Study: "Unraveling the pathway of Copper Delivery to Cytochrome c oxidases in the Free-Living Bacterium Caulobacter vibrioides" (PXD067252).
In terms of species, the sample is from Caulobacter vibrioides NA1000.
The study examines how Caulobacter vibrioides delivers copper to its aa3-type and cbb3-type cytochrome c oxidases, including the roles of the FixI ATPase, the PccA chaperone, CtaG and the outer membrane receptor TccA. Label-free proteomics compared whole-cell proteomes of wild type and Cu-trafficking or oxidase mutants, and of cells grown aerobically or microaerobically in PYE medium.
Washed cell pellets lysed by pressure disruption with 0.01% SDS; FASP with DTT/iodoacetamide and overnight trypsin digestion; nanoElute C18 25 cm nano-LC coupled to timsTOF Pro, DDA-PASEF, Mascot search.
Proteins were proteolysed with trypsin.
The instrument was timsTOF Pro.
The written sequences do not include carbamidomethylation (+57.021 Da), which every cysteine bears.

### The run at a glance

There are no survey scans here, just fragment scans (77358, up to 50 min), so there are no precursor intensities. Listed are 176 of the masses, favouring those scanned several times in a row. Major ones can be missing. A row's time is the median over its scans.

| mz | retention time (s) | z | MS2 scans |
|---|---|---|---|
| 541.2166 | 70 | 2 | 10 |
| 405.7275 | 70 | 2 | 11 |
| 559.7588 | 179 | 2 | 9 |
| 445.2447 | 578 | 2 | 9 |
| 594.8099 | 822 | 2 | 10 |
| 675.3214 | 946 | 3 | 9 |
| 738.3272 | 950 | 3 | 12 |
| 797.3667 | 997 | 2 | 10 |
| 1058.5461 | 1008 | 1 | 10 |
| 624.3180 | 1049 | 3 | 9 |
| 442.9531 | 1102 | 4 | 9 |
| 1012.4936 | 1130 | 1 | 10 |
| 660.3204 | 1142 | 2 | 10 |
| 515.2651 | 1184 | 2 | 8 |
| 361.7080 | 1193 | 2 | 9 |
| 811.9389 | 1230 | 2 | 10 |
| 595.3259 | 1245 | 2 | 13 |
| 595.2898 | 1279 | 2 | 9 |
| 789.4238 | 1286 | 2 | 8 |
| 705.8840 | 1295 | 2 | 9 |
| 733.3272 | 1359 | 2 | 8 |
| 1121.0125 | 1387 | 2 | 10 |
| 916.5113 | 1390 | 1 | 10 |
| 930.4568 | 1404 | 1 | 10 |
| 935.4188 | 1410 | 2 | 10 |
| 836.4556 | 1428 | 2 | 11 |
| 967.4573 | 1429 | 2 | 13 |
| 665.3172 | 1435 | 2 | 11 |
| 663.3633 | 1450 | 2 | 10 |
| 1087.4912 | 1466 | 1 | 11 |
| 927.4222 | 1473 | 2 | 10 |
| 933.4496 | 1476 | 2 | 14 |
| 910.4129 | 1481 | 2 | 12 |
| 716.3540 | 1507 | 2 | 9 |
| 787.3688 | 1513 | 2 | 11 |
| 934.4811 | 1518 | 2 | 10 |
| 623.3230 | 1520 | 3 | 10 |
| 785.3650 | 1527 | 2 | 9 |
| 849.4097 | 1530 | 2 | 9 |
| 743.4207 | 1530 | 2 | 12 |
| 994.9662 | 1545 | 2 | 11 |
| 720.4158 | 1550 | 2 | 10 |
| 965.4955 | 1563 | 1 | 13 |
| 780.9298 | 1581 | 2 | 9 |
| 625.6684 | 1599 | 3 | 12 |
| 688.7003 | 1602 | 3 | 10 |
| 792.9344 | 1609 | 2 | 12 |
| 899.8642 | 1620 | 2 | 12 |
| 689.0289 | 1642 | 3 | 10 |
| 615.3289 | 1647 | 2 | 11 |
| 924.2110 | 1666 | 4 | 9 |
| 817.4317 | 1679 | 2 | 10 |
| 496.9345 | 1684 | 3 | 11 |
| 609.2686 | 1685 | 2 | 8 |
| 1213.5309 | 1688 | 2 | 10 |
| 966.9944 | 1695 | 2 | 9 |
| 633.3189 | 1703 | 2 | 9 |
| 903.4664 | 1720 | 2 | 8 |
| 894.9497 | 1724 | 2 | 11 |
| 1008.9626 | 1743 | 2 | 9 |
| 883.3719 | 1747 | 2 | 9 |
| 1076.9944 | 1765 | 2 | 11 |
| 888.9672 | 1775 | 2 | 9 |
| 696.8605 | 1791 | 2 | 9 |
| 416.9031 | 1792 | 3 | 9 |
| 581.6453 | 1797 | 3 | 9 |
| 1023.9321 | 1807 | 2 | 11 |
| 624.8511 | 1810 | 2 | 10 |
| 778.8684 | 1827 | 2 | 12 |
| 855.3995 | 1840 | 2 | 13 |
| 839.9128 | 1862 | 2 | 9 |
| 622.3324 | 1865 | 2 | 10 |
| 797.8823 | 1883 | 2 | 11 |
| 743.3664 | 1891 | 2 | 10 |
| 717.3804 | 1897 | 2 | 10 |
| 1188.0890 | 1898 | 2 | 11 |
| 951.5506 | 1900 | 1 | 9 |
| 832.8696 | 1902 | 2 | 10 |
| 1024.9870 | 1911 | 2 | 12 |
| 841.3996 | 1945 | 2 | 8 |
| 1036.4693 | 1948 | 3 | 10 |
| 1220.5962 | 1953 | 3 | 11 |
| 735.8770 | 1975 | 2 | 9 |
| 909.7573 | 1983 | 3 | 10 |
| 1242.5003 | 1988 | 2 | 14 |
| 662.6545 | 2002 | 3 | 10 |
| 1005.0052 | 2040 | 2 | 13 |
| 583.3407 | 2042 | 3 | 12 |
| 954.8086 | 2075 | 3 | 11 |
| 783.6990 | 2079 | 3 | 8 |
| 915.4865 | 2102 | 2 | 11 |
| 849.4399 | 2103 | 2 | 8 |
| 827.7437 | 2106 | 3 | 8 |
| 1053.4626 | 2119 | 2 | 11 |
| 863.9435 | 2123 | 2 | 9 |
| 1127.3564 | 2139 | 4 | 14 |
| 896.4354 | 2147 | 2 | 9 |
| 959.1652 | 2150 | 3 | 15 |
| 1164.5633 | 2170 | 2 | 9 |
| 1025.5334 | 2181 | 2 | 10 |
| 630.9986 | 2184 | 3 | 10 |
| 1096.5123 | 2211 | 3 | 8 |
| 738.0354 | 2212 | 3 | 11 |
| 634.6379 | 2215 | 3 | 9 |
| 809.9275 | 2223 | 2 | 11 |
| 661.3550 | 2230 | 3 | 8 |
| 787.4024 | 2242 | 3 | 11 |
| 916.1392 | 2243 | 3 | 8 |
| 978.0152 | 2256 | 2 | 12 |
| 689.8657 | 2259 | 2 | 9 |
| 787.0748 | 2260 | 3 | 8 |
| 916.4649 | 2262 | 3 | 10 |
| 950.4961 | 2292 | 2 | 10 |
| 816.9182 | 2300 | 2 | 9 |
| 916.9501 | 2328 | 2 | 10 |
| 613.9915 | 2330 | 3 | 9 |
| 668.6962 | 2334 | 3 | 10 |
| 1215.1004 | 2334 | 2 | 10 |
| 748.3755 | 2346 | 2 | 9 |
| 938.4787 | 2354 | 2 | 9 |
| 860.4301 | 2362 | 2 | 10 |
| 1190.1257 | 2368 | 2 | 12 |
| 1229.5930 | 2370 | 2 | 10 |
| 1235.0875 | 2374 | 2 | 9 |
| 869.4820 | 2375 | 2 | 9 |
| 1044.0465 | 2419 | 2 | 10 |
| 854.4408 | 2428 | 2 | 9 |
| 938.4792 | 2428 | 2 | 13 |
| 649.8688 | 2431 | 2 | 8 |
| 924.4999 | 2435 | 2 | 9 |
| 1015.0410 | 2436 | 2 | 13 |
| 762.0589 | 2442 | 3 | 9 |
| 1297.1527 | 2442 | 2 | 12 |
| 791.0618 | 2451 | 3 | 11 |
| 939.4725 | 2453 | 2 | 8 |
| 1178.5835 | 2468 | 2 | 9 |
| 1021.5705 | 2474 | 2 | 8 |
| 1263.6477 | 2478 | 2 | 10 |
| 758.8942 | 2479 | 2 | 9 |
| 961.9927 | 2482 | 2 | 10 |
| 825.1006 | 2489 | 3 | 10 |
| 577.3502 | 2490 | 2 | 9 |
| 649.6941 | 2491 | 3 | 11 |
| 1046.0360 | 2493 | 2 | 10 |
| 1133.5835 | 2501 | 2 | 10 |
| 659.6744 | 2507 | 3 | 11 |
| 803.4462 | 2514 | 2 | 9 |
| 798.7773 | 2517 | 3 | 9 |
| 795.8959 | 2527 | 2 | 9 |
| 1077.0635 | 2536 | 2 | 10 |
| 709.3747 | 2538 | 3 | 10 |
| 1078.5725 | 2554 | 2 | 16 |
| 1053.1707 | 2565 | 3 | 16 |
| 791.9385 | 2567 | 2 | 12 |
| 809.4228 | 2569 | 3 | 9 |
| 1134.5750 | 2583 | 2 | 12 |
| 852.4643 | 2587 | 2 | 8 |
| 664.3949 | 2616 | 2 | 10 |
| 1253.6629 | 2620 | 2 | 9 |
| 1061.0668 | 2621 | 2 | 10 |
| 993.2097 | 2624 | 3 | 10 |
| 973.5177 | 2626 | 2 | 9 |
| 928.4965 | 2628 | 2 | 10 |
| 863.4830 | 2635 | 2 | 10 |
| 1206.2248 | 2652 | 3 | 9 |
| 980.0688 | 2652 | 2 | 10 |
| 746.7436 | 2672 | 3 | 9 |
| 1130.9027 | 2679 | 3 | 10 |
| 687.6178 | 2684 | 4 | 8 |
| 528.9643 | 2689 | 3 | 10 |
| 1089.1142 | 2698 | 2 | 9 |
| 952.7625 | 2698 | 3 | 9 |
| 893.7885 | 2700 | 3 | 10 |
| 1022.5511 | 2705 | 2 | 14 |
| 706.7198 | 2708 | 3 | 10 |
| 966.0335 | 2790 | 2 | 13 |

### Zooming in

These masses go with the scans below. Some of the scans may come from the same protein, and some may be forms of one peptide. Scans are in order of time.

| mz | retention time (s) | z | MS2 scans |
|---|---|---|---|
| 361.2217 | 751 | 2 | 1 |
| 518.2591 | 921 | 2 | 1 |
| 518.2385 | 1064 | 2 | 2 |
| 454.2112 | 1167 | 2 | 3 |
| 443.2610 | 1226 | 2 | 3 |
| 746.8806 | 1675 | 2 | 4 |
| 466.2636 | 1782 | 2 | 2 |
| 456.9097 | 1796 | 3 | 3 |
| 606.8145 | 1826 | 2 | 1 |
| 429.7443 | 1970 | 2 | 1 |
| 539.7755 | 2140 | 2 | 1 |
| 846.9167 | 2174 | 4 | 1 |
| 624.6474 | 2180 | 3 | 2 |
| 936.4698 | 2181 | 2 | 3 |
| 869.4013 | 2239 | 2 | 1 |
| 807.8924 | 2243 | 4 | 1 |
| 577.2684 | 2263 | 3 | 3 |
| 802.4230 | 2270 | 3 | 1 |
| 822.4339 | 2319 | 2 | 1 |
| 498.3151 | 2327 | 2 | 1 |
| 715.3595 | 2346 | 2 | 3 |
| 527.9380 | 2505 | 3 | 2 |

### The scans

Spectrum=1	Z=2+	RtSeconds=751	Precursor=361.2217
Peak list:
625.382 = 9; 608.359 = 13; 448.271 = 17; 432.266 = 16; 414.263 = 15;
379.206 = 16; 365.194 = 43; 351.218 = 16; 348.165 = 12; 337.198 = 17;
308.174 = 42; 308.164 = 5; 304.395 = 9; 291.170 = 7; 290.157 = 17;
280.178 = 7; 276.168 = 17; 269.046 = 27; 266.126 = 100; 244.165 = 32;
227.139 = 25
Best hit: IGHAVPK
How sure: 0.99
Peak assignments: 244.165 y2, 414.263 y4, 276.168 y5^2, 608.359 y6, 308.174 b3, 379.206 b4, 227.139 y2-NH3, 290.157 b3-H2O, 280.178 a3, 266.126 internal-GHA, 365.194 internal-GHAV

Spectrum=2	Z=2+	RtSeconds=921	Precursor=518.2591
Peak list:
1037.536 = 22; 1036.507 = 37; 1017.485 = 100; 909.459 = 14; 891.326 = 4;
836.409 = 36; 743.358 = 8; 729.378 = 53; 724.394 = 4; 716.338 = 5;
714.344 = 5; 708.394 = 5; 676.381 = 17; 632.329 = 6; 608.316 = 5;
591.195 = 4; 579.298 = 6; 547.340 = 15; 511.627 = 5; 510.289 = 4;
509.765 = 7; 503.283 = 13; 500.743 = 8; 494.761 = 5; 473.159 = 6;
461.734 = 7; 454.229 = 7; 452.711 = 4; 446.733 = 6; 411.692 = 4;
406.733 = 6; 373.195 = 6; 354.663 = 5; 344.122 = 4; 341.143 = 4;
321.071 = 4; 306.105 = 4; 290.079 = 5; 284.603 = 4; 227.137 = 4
Best hit: QACEMLRK
How sure: 0.90
Peak assignments: 547.340 y4, 676.381 y5, 836.409 y6, 454.229 y7^2

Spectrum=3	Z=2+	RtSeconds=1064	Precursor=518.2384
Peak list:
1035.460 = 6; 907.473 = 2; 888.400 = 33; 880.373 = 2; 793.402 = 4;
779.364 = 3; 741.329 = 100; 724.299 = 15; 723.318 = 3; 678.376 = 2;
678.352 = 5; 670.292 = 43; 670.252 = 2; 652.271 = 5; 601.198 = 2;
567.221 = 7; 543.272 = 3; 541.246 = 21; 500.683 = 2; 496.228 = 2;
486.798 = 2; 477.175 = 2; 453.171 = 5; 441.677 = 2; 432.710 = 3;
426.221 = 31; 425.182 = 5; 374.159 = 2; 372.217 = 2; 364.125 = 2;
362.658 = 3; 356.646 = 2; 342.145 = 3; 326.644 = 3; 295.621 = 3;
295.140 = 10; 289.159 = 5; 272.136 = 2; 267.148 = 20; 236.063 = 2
Best hit: FFAEDHNR
How sure: 0.99
Peak assignments: 289.159 y2, 426.221 y3, 541.246 y4, 670.292 y5, 741.329 y6, 888.400 y7, 295.140 b2, 374.159 b6^2, 272.136 y2-NH3, 652.271 y5-H2O, 326.644 y5-H2O^2, 723.318 y6-H2O, 724.299 y6-NH3, 362.658 y6-NH3^2, 267.148 a2, 1035.460 prec, 453.171 internal-AEDH

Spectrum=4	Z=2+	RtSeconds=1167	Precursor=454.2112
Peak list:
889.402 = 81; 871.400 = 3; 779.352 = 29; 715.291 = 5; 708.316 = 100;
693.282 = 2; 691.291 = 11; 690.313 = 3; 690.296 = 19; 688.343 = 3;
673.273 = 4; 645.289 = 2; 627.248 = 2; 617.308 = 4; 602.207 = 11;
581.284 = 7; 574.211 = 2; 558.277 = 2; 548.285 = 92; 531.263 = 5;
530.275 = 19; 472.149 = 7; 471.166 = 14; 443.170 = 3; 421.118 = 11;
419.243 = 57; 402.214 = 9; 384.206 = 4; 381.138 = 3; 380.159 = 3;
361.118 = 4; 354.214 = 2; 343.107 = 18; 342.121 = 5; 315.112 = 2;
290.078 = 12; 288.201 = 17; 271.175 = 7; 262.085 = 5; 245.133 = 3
Against scan 2, the neutral mass is about 128.10 Da lighter. Moved by the same mass: scan 2's y4 to 419.243 (y3 here), y5 to 548.285 (y4 here), y6 to 708.316 (y5 here).
Best hit: QACEMLR
How sure: 0.99
Peak assignments: 288.201 y2, 419.243 y3, 548.285 y4, 708.316 y5, 779.352 y6, 271.175 y2-NH3, 402.214 y3-NH3, 530.275 y4-H2O, 531.263 y4-NH3, 691.291 y5-NH3, 342.121 b3-H2O, 343.107 b3-NH3, 471.166 b4-H2O, 472.149 b4-NH3, 602.207 b5-H2O, 715.291 b6-H2O, 245.133 internal-ML, 262.085 internal-CE-CO, 290.078 internal-CE, 361.118 internal-ACE, 421.118 internal-CEM

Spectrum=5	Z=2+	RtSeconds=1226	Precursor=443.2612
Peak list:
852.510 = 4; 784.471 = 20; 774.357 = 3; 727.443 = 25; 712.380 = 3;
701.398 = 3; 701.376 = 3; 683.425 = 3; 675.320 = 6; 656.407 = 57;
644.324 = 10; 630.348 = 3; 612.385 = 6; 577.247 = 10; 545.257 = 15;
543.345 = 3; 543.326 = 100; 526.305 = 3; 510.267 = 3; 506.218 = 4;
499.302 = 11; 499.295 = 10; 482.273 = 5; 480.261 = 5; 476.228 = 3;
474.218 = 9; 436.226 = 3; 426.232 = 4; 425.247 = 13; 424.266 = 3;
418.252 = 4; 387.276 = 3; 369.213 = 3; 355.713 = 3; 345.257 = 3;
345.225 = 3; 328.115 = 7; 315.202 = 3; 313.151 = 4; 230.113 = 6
Best hit: TGAITPVAR
How sure: 0.99
Peak assignments: 345.225 y3, 543.326 y5, 656.407 y6, 727.443 y7, 784.471 y8, 230.113 b3, 424.266 y4-H2O, 425.247 y4-NH3, 526.305 y5-NH3, 355.713 y7-NH3^2, 426.232 b5-H2O, 369.213 internal-TPVA

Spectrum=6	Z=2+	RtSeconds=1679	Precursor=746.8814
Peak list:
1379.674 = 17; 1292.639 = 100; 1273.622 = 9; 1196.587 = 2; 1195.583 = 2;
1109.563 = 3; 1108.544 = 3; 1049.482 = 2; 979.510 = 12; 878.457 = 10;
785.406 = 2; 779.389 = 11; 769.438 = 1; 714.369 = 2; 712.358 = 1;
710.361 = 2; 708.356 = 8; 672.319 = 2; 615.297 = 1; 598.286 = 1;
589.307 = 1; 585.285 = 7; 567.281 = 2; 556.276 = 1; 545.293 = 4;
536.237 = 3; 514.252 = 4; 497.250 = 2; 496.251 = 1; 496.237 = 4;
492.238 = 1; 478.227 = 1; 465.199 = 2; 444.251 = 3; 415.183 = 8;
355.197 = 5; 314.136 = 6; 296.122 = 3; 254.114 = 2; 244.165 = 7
Best hit: ISPSETVAYTAEPK
How sure: 0.99
Peak assignments: 244.165 y2, 444.251 y4, 545.293 y5, 708.356 y6, 779.389 y7, 878.457 y8, 979.510 y9, 1108.544 y10, 1195.583 y11, 598.286 y11^2, 1292.639 y12, 1379.674 y13, 514.252 b5, 615.297 b6, 714.369 b7, 785.406 b8, 355.197 y3-H2O, 496.237 b5-H2O, 296.122 internal-PSE-H2O, 314.136 internal-PSE, 415.183 internal-PSET, 465.199 internal-YTAE, 585.285 internal-PSETVA, 1196.587 y11 M+1

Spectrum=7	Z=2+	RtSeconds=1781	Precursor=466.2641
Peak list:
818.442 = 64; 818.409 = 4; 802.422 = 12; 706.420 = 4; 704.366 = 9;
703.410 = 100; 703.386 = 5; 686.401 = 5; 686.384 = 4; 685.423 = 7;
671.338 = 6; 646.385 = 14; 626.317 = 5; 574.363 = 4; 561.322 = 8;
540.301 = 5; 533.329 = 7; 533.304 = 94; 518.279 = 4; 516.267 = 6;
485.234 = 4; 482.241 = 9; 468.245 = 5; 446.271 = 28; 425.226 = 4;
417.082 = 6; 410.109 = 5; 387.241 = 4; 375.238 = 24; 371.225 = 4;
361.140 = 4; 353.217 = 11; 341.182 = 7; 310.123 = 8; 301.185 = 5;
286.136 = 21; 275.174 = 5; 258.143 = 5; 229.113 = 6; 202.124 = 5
Best hit: IDGLSASLR
How sure: 0.99
Peak assignments: 375.238 y3, 446.271 y4, 533.304 y5, 646.385 y6, 703.410 y7, 818.442 y8, 286.136 b3, 686.384 y7-NH3, 468.245 b5-H2O, 626.317 b7-H2O, 258.143 a3

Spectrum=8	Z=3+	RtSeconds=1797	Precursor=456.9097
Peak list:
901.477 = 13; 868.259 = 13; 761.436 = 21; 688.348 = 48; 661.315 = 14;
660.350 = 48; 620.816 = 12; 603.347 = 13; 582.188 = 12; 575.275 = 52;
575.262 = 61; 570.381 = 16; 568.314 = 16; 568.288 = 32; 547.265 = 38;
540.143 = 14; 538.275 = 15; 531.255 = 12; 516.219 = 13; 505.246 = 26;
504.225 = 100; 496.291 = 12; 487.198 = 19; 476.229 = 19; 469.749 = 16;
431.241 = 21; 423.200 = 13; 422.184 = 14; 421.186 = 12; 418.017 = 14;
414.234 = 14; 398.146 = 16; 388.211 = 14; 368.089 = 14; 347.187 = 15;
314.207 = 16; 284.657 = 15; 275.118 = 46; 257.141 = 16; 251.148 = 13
Best hit: RSMEALIHHFK
How sure: 0.99
Peak assignments: 431.241 y3, 284.657 y4^2, 504.225 b4, 575.262 b5, 688.348 b6, 469.749 b8^2, 538.275 b9^2, 487.198 b4-NH3, 347.187 a3, 476.229 a4, 547.265 a5, 660.350 a6, 388.211 internal-IHH

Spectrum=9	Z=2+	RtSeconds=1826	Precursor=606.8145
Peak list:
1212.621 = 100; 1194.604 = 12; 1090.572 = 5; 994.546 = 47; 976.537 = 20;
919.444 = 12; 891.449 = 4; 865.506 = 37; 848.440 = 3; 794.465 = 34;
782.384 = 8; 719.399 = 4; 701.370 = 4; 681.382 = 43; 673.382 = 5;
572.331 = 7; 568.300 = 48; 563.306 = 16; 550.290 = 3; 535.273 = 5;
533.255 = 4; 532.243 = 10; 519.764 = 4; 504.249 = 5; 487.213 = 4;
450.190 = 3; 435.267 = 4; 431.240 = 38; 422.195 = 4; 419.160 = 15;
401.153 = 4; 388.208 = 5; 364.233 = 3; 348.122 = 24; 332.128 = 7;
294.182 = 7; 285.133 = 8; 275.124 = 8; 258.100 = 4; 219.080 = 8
Relative to scan 8, the neutral mass is about 156.09 Da lighter. Recurring here: that scan's y3. Shifted by that mass: that scan's b5 to 419.160 (b4 here), b6 to 532.243 (b5 here).
Best hit: SMEALIHHFK
How sure: 0.99
Peak assignments: 294.182 y2, 431.240 y3, 568.300 y4, 681.382 y5, 794.465 y6, 865.506 y7, 994.546 y8, 219.080 b2, 348.122 b3, 419.160 b4, 532.243 b5, 782.384 b7, 919.444 b8, 550.290 y4-H2O, 976.537 y8-H2O, 401.153 b4-H2O, 504.249 a5, 891.449 a8, 1212.621 prec, 275.124 internal-HH, 285.133 internal-HF, 332.128 internal-MEA, 364.233 internal-LIH, 388.208 internal-IHH, 422.195 internal-HHF, 535.273 internal-IHHF

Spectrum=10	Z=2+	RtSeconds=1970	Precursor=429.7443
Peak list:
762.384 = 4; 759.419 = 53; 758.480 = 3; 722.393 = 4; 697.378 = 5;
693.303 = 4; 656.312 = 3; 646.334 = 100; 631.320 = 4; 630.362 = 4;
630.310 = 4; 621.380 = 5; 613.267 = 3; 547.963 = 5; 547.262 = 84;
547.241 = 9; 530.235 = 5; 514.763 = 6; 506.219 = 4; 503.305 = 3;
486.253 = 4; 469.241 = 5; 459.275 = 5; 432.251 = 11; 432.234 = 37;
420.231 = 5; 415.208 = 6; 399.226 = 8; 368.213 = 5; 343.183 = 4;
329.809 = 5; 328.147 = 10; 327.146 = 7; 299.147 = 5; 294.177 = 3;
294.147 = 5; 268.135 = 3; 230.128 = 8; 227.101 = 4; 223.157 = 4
Best hit: VLVDAWR
How sure: 0.99
Peak assignments: 432.234 y3, 547.262 y4, 646.334 y5, 759.419 y6, 415.208 y3-NH3, 530.235 y4-NH3, 399.226 internal-LVDA

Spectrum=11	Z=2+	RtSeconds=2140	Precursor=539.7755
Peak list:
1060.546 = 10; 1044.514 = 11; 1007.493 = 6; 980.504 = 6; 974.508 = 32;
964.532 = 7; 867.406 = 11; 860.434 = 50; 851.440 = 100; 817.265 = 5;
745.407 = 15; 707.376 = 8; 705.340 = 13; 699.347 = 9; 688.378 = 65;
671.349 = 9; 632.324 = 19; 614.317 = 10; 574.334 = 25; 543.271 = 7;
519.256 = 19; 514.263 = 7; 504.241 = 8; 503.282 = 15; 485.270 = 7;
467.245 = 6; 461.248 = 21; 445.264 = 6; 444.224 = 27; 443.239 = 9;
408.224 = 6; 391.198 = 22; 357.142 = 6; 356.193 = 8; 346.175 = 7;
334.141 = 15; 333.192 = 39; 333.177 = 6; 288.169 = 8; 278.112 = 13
Best hit: AFDIEGLGEK
How sure: 0.99
Peak assignments: 333.177 y3, 503.282 y5, 632.324 y6, 745.407 y7, 860.434 y8, 1007.493 y9, 334.141 b3, 485.270 y5-H2O, 614.317 y6-H2O

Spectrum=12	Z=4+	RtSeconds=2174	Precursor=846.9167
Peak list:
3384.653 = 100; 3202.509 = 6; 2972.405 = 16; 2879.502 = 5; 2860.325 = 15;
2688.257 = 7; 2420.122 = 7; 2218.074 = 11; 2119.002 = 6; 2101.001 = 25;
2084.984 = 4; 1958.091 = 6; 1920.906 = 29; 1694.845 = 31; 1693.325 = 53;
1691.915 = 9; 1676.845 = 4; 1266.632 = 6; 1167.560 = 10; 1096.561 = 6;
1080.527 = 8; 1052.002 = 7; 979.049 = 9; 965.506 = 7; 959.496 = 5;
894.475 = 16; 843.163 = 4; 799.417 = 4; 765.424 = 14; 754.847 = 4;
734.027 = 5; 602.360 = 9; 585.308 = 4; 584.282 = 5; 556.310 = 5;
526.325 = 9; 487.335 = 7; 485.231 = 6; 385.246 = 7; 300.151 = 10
Best hit: LADLLATHDIAYHQEDNPTVSDAEYDALKR
How sure: 0.90
Peak assignments: 487.335 y4, 602.360 y5, 765.424 y6, 894.475 y7, 965.506 y8, 1080.527 y9, 1167.560 y10, 584.282 y10^2, 1266.632 y11, 2972.405 y26, 300.151 b3, 526.325 b5, 1920.906 b17, 2119.002 b19, 2218.074 b20, 2420.122 b22, 2101.001 b19-H2O

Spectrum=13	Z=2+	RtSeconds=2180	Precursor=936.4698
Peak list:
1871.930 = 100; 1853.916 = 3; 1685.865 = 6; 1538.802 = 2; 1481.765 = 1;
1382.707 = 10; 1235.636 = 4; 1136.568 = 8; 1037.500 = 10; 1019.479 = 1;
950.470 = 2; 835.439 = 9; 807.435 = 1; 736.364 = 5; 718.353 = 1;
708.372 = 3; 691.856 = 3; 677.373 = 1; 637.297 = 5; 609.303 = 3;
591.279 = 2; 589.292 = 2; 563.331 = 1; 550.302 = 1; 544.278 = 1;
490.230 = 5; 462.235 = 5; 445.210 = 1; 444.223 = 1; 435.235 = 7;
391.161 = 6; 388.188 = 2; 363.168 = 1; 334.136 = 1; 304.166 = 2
Best hit: GEFGVFVVSDGTNKPYR
How sure: 0.99
Peak assignments: 435.235 y3, 563.331 y4, 677.373 y5, 950.470 y8, 1136.568 y10, 1235.636 y11, 1382.707 y12, 691.856 y12^2, 1481.765 y13, 1538.802 y14, 1685.865 y15, 334.136 b3, 391.161 b4, 490.230 b5, 637.297 b6, 736.364 b7, 835.439 b8, 1037.500 b10, 718.353 b7-H2O, 1019.479 b10-H2O, 363.168 a4, 462.235 a5, 609.303 a6, 708.372 a7, 807.435 a8, 1871.930 prec, 304.166 internal-FGV

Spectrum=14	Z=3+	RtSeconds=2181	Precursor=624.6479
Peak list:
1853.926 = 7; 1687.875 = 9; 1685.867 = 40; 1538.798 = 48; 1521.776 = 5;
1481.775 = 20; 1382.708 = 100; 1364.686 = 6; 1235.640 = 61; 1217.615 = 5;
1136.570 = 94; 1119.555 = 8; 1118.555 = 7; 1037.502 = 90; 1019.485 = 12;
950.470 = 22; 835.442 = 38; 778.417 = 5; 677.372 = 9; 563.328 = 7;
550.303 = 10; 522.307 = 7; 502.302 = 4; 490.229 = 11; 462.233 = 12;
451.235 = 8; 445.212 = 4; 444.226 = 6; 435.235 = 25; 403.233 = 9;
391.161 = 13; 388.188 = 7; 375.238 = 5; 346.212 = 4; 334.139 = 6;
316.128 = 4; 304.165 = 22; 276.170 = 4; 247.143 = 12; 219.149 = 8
Same neutral mass as scan 13, in a different charge state and at about the same time. Recurring here: scan 13's y5, y8, y10, y11, y12, y13, y14 and y15.
Best hit: GEFGVFVVSDGTNKPYR
How sure: 0.99
Peak assignments: 435.235 y3, 563.328 y4, 677.372 y5, 778.417 y6, 950.470 y8, 1136.570 y10, 1235.640 y11, 1382.708 y12, 1481.775 y13, 1538.798 y14, 1685.867 y15, 334.139 b3, 391.161 b4, 490.229 b5, 835.442 b8, 1037.502 b10, 1118.555 y10-H2O, 1364.686 y12-H2O, 1521.776 y14-NH3, 316.128 b3-H2O, 1019.485 b10-H2O, 462.233 a5, 219.149 internal-VF-CO, 247.143 internal-VF, 304.165 internal-FGV, 346.212 internal-VFV, 403.233 internal-GVFV, 451.235 internal-FGVF, 1119.555 y10-H2O M+1

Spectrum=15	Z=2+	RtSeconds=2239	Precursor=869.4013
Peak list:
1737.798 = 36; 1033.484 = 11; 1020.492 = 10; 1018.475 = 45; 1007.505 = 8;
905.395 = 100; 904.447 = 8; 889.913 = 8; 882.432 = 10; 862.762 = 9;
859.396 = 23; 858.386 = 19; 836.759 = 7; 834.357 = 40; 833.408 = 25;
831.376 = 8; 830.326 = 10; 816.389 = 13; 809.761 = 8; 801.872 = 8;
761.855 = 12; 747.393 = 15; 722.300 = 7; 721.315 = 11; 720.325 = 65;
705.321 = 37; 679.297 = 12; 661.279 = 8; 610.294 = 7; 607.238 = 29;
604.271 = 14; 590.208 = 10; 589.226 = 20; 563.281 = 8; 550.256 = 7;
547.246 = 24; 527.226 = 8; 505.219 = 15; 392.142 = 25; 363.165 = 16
Best hit: SQFEDLIAETGGDAER
How sure: 0.99
Peak assignments: 547.246 y5, 604.271 y6, 705.321 y7, 834.357 y8, 905.395 y9, 1018.475 y10, 761.855 y14^2, 363.165 b3, 607.238 b5, 720.325 b6, 833.408 b7, 904.447 b8, 1033.484 b9, 589.226 b5-H2O, 590.208 b5-NH3, 816.389 b7-NH3, 1737.798 prec, 392.142 internal-FED

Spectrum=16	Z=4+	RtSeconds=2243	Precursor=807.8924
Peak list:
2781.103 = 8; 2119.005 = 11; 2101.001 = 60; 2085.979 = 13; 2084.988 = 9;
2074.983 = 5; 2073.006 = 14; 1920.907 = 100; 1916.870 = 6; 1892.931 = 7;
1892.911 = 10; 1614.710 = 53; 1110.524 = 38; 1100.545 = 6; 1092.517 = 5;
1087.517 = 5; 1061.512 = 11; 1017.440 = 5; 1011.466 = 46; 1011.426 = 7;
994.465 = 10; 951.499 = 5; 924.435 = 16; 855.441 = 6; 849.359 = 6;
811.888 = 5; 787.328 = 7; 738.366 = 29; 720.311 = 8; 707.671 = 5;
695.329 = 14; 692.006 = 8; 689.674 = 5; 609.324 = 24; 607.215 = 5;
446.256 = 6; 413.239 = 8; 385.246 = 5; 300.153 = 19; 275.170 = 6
Compared with scan 12, this peptide measures about 156.10 Da lighter. Shared peaks include that scan's b3, b17 and b19. Shifted by that mass: that scan's y5 to 446.256 (y4 here), y6 to 609.324 (y5 here), y7 to 738.366 (y6 here), y9 to 924.435 (y8 here), y10 to 1011.466 (y9 here).
Best hit: LADLLATHDIAYHQEDNPTVSDAEYDALK
How sure: 0.90
Peak assignments: 446.256 y4, 609.324 y5, 738.366 y6, 924.435 y8, 1011.466 y9, 1110.524 y10, 300.153 b3, 413.239 b4, 1920.907 b17, 2119.005 b19, 1092.517 y10-H2O, 2101.001 b19-H2O, 1100.545 b20-H2O^2, 385.246 a4, 1892.911 a17

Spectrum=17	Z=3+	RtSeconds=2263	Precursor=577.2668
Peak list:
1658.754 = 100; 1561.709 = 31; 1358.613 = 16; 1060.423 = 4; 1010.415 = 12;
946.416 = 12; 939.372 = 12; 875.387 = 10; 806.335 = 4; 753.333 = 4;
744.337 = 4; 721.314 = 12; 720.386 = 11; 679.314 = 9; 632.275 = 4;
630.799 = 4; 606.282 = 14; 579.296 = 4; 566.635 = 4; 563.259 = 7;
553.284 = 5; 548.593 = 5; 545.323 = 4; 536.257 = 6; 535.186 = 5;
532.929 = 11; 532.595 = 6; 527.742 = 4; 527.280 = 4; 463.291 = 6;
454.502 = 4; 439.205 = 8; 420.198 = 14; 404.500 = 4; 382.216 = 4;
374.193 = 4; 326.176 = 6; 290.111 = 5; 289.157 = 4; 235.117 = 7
Best hit: APGFPHLAAM[Oxidation]DWMNR
How sure: 0.99
Peak assignments: 289.157 y2, 420.198 y3, 606.282 y4, 721.314 y5, 939.372 y7, 1010.415 y8, 679.314 y11^2, 1561.709 y13, 1658.754 y14, 720.386 b7, 875.387 y7-CH4SO, 946.416 y8-CH4SO, 744.337 y12-NH3^2, 235.117 internal-PH

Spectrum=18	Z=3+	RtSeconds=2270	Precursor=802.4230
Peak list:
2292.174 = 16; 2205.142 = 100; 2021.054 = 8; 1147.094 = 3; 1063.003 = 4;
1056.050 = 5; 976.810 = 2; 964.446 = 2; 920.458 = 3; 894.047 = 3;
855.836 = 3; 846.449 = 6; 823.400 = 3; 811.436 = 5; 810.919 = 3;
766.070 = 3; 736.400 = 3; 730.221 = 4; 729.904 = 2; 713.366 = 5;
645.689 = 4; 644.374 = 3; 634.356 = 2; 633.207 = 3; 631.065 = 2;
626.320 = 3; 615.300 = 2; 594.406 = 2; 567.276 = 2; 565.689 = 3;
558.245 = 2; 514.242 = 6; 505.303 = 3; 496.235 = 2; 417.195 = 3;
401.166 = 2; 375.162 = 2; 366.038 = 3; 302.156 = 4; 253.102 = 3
Relative to scan 6, this peptide measures about 912.50 Da heavier. Shared peaks include scan 6's b5 and b6. Moved by the same mass: that scan's y10 to 2021.054 (y19 here), y12 to 2205.142 (y21 here), y13 to 2292.174 (y22 here).
Best hit: ISPSETVAYTAEPKIDGLSASLR
How sure: 0.90
Peak assignments: 810.919 y15^2, 846.449 y16^2, 2021.054 y19, 2205.142 y21, 2292.174 y22, 514.242 b5, 615.300 b6, 634.356 y12-H2O^2, 496.235 b5-H2O, 401.166 internal-SPSE, 417.195 internal-SETV

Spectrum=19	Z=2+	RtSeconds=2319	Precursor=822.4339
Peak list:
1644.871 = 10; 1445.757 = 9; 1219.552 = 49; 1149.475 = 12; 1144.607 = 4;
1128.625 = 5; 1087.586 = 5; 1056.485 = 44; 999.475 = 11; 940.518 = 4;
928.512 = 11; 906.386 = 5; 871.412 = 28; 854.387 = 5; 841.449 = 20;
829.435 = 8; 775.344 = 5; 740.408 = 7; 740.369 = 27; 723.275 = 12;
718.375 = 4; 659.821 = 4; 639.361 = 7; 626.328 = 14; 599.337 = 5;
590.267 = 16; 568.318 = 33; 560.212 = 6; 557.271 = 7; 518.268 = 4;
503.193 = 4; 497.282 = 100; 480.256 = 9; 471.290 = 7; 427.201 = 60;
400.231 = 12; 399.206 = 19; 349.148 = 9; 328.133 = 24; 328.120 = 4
Best hit: LAEWGFVTTAPPAQR
How sure: 0.90
Peak assignments: 568.318 y5, 639.361 y6, 740.408 y7, 841.449 y8, 940.518 y9, 1087.586 y10, 1144.607 y11, 557.271 b5

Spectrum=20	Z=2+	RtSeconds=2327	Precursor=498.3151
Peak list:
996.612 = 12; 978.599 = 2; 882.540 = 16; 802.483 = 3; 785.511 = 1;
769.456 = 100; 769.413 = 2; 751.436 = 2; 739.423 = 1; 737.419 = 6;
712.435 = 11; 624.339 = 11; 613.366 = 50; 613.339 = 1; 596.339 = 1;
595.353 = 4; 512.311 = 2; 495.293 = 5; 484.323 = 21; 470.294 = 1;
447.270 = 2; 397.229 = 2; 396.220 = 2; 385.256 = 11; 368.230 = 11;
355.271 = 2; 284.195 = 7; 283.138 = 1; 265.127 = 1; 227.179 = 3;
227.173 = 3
Best hit: LLGVEVPIR
How sure: 0.99
Peak assignments: 385.256 y3, 484.323 y4, 613.366 y5, 712.435 y6, 769.456 y7, 882.540 y8, 227.173 b2, 284.195 b3, 512.311 b5, 368.230 y3-NH3, 595.353 y5-H2O, 596.339 y5-NH3

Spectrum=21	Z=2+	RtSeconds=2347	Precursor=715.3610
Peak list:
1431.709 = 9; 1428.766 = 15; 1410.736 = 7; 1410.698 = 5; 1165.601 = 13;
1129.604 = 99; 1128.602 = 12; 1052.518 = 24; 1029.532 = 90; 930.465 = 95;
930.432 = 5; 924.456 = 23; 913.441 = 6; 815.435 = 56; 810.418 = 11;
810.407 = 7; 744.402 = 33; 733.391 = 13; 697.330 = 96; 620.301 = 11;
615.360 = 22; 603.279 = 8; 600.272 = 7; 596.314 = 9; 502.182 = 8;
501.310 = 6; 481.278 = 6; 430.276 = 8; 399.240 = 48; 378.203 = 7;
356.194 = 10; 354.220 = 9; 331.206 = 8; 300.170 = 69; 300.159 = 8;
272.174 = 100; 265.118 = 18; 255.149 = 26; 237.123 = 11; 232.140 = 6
Best hit: TYLQNIPYFDR
How sure: 0.99
Peak assignments: 600.272 y4, 697.330 y5, 810.418 y6, 924.456 y7, 1052.518 y8, 1165.601 y9, 265.118 b2, 378.203 b3, 620.301 b5, 733.391 b6, 603.279 b5-NH3, 237.123 a2, 356.194 internal-LQN
Another precursor seems to contribute: WIVVDAENAVVGR (2+), giving 232.140 y2, 300.170 b2, 331.206 y3, 399.240 b3, 430.276 y4, 501.310 y5, 615.360 y6, 744.402 y7, 815.435 y8, 930.465 y9, 1029.532 y10, 1128.602 y11

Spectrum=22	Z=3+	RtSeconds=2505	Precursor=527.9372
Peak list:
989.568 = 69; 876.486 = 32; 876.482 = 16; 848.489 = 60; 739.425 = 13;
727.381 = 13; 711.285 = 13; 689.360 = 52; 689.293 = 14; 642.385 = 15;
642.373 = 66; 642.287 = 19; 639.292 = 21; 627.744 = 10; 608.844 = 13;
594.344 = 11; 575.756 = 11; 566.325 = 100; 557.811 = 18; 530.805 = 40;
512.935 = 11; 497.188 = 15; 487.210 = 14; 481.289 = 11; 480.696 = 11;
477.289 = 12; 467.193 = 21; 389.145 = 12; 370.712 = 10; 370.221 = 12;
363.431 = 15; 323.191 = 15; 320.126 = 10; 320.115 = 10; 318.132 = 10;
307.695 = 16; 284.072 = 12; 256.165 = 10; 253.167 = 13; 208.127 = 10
Best hit: IRAPGFPHLAAMDW
How sure: 0.99
Peak assignments: 320.126 y2, 642.373 b6, 739.425 b7, 370.221 b7^2, 876.482 b8, 989.568 b9, 530.805 b10^2, 566.325 b11^2, 689.360 b13^2, 253.167 b2-NH3, 477.289 b5-H2O, 557.811 b11-NH3^2, 848.489 a8, 256.165 internal-LAA

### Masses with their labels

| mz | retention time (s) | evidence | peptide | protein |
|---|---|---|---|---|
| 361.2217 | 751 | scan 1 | IGHAVPK | ligA |
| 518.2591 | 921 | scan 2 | QACEMLRK | nuoD |
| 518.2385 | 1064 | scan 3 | FFAEDHNR | ligA |
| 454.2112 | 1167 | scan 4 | QACEMLR | nuoD |
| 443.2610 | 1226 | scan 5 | TGAITPVAR | ligA |
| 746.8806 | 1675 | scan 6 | ISPSETVAYTAEPK | ligA |
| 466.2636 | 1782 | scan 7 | IDGLSASLR | ligA |
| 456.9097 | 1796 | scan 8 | RSMEALIHHFK | nuoD |
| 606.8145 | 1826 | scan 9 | SMEALIHHFK | nuoD |
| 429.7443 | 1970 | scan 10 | VLVDAWR | iolC |
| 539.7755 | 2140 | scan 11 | AFDIEGLGEK | ligA |
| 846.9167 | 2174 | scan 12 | LADLLATHDIAYHQEDNPTVSDAEYDALKR | ligA |
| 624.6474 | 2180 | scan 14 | GEFGVFVVSDGTNKPYR | nuoD |
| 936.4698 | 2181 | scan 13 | GEFGVFVVSDGTNKPYR | nuoD |
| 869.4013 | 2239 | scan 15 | SQFEDLIAETGGDAER | iolC |
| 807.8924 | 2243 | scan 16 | LADLLATHDIAYHQEDNPTVSDAEYDALK | ligA |
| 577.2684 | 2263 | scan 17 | APGFPHLAAM[Oxidation]DWMNR | nuoD |
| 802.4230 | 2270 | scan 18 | ISPSETVAYTAEPKIDGLSASLR | ligA |
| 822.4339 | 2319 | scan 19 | LAEWGFVTTAPPAQR | ligA |
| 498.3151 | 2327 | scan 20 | LLGVEVPIR | nuoD |
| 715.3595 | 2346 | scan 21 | TYLQNIPYFDR | nuoD |
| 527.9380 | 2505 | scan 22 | IRAPGFPHLAAMDW | nuoD |

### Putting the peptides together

- Scans 1, 3, 5, 6, 7, 11, 12, 16, 18 and 19: 10 peptides of DNA ligase (ligA, B8H5Y7). These scans cover residues 21-50, 114-136, 257-271, 346-354, 467-476, 618-624 and 679-686 of its 783 residues.
- Scans 2, 4, 8, 9, 13, 14, 17, 20, 21 and 22: 9 peptides of NADH-quinone oxidoreductase subunit D (nuoD, Q9A6X4). These scans cover residues 61-71, 91-99, 279-286, 308-318, 340-356 and 359-375 of its 398 residues.
- Scans 10 and 15: 2 peptides of 5-dehydro-2-deoxygluconokinase IolC (iolC, A0A0H3C6B4). These scans cover residues 372-387 and 626-632 of its 642 residues.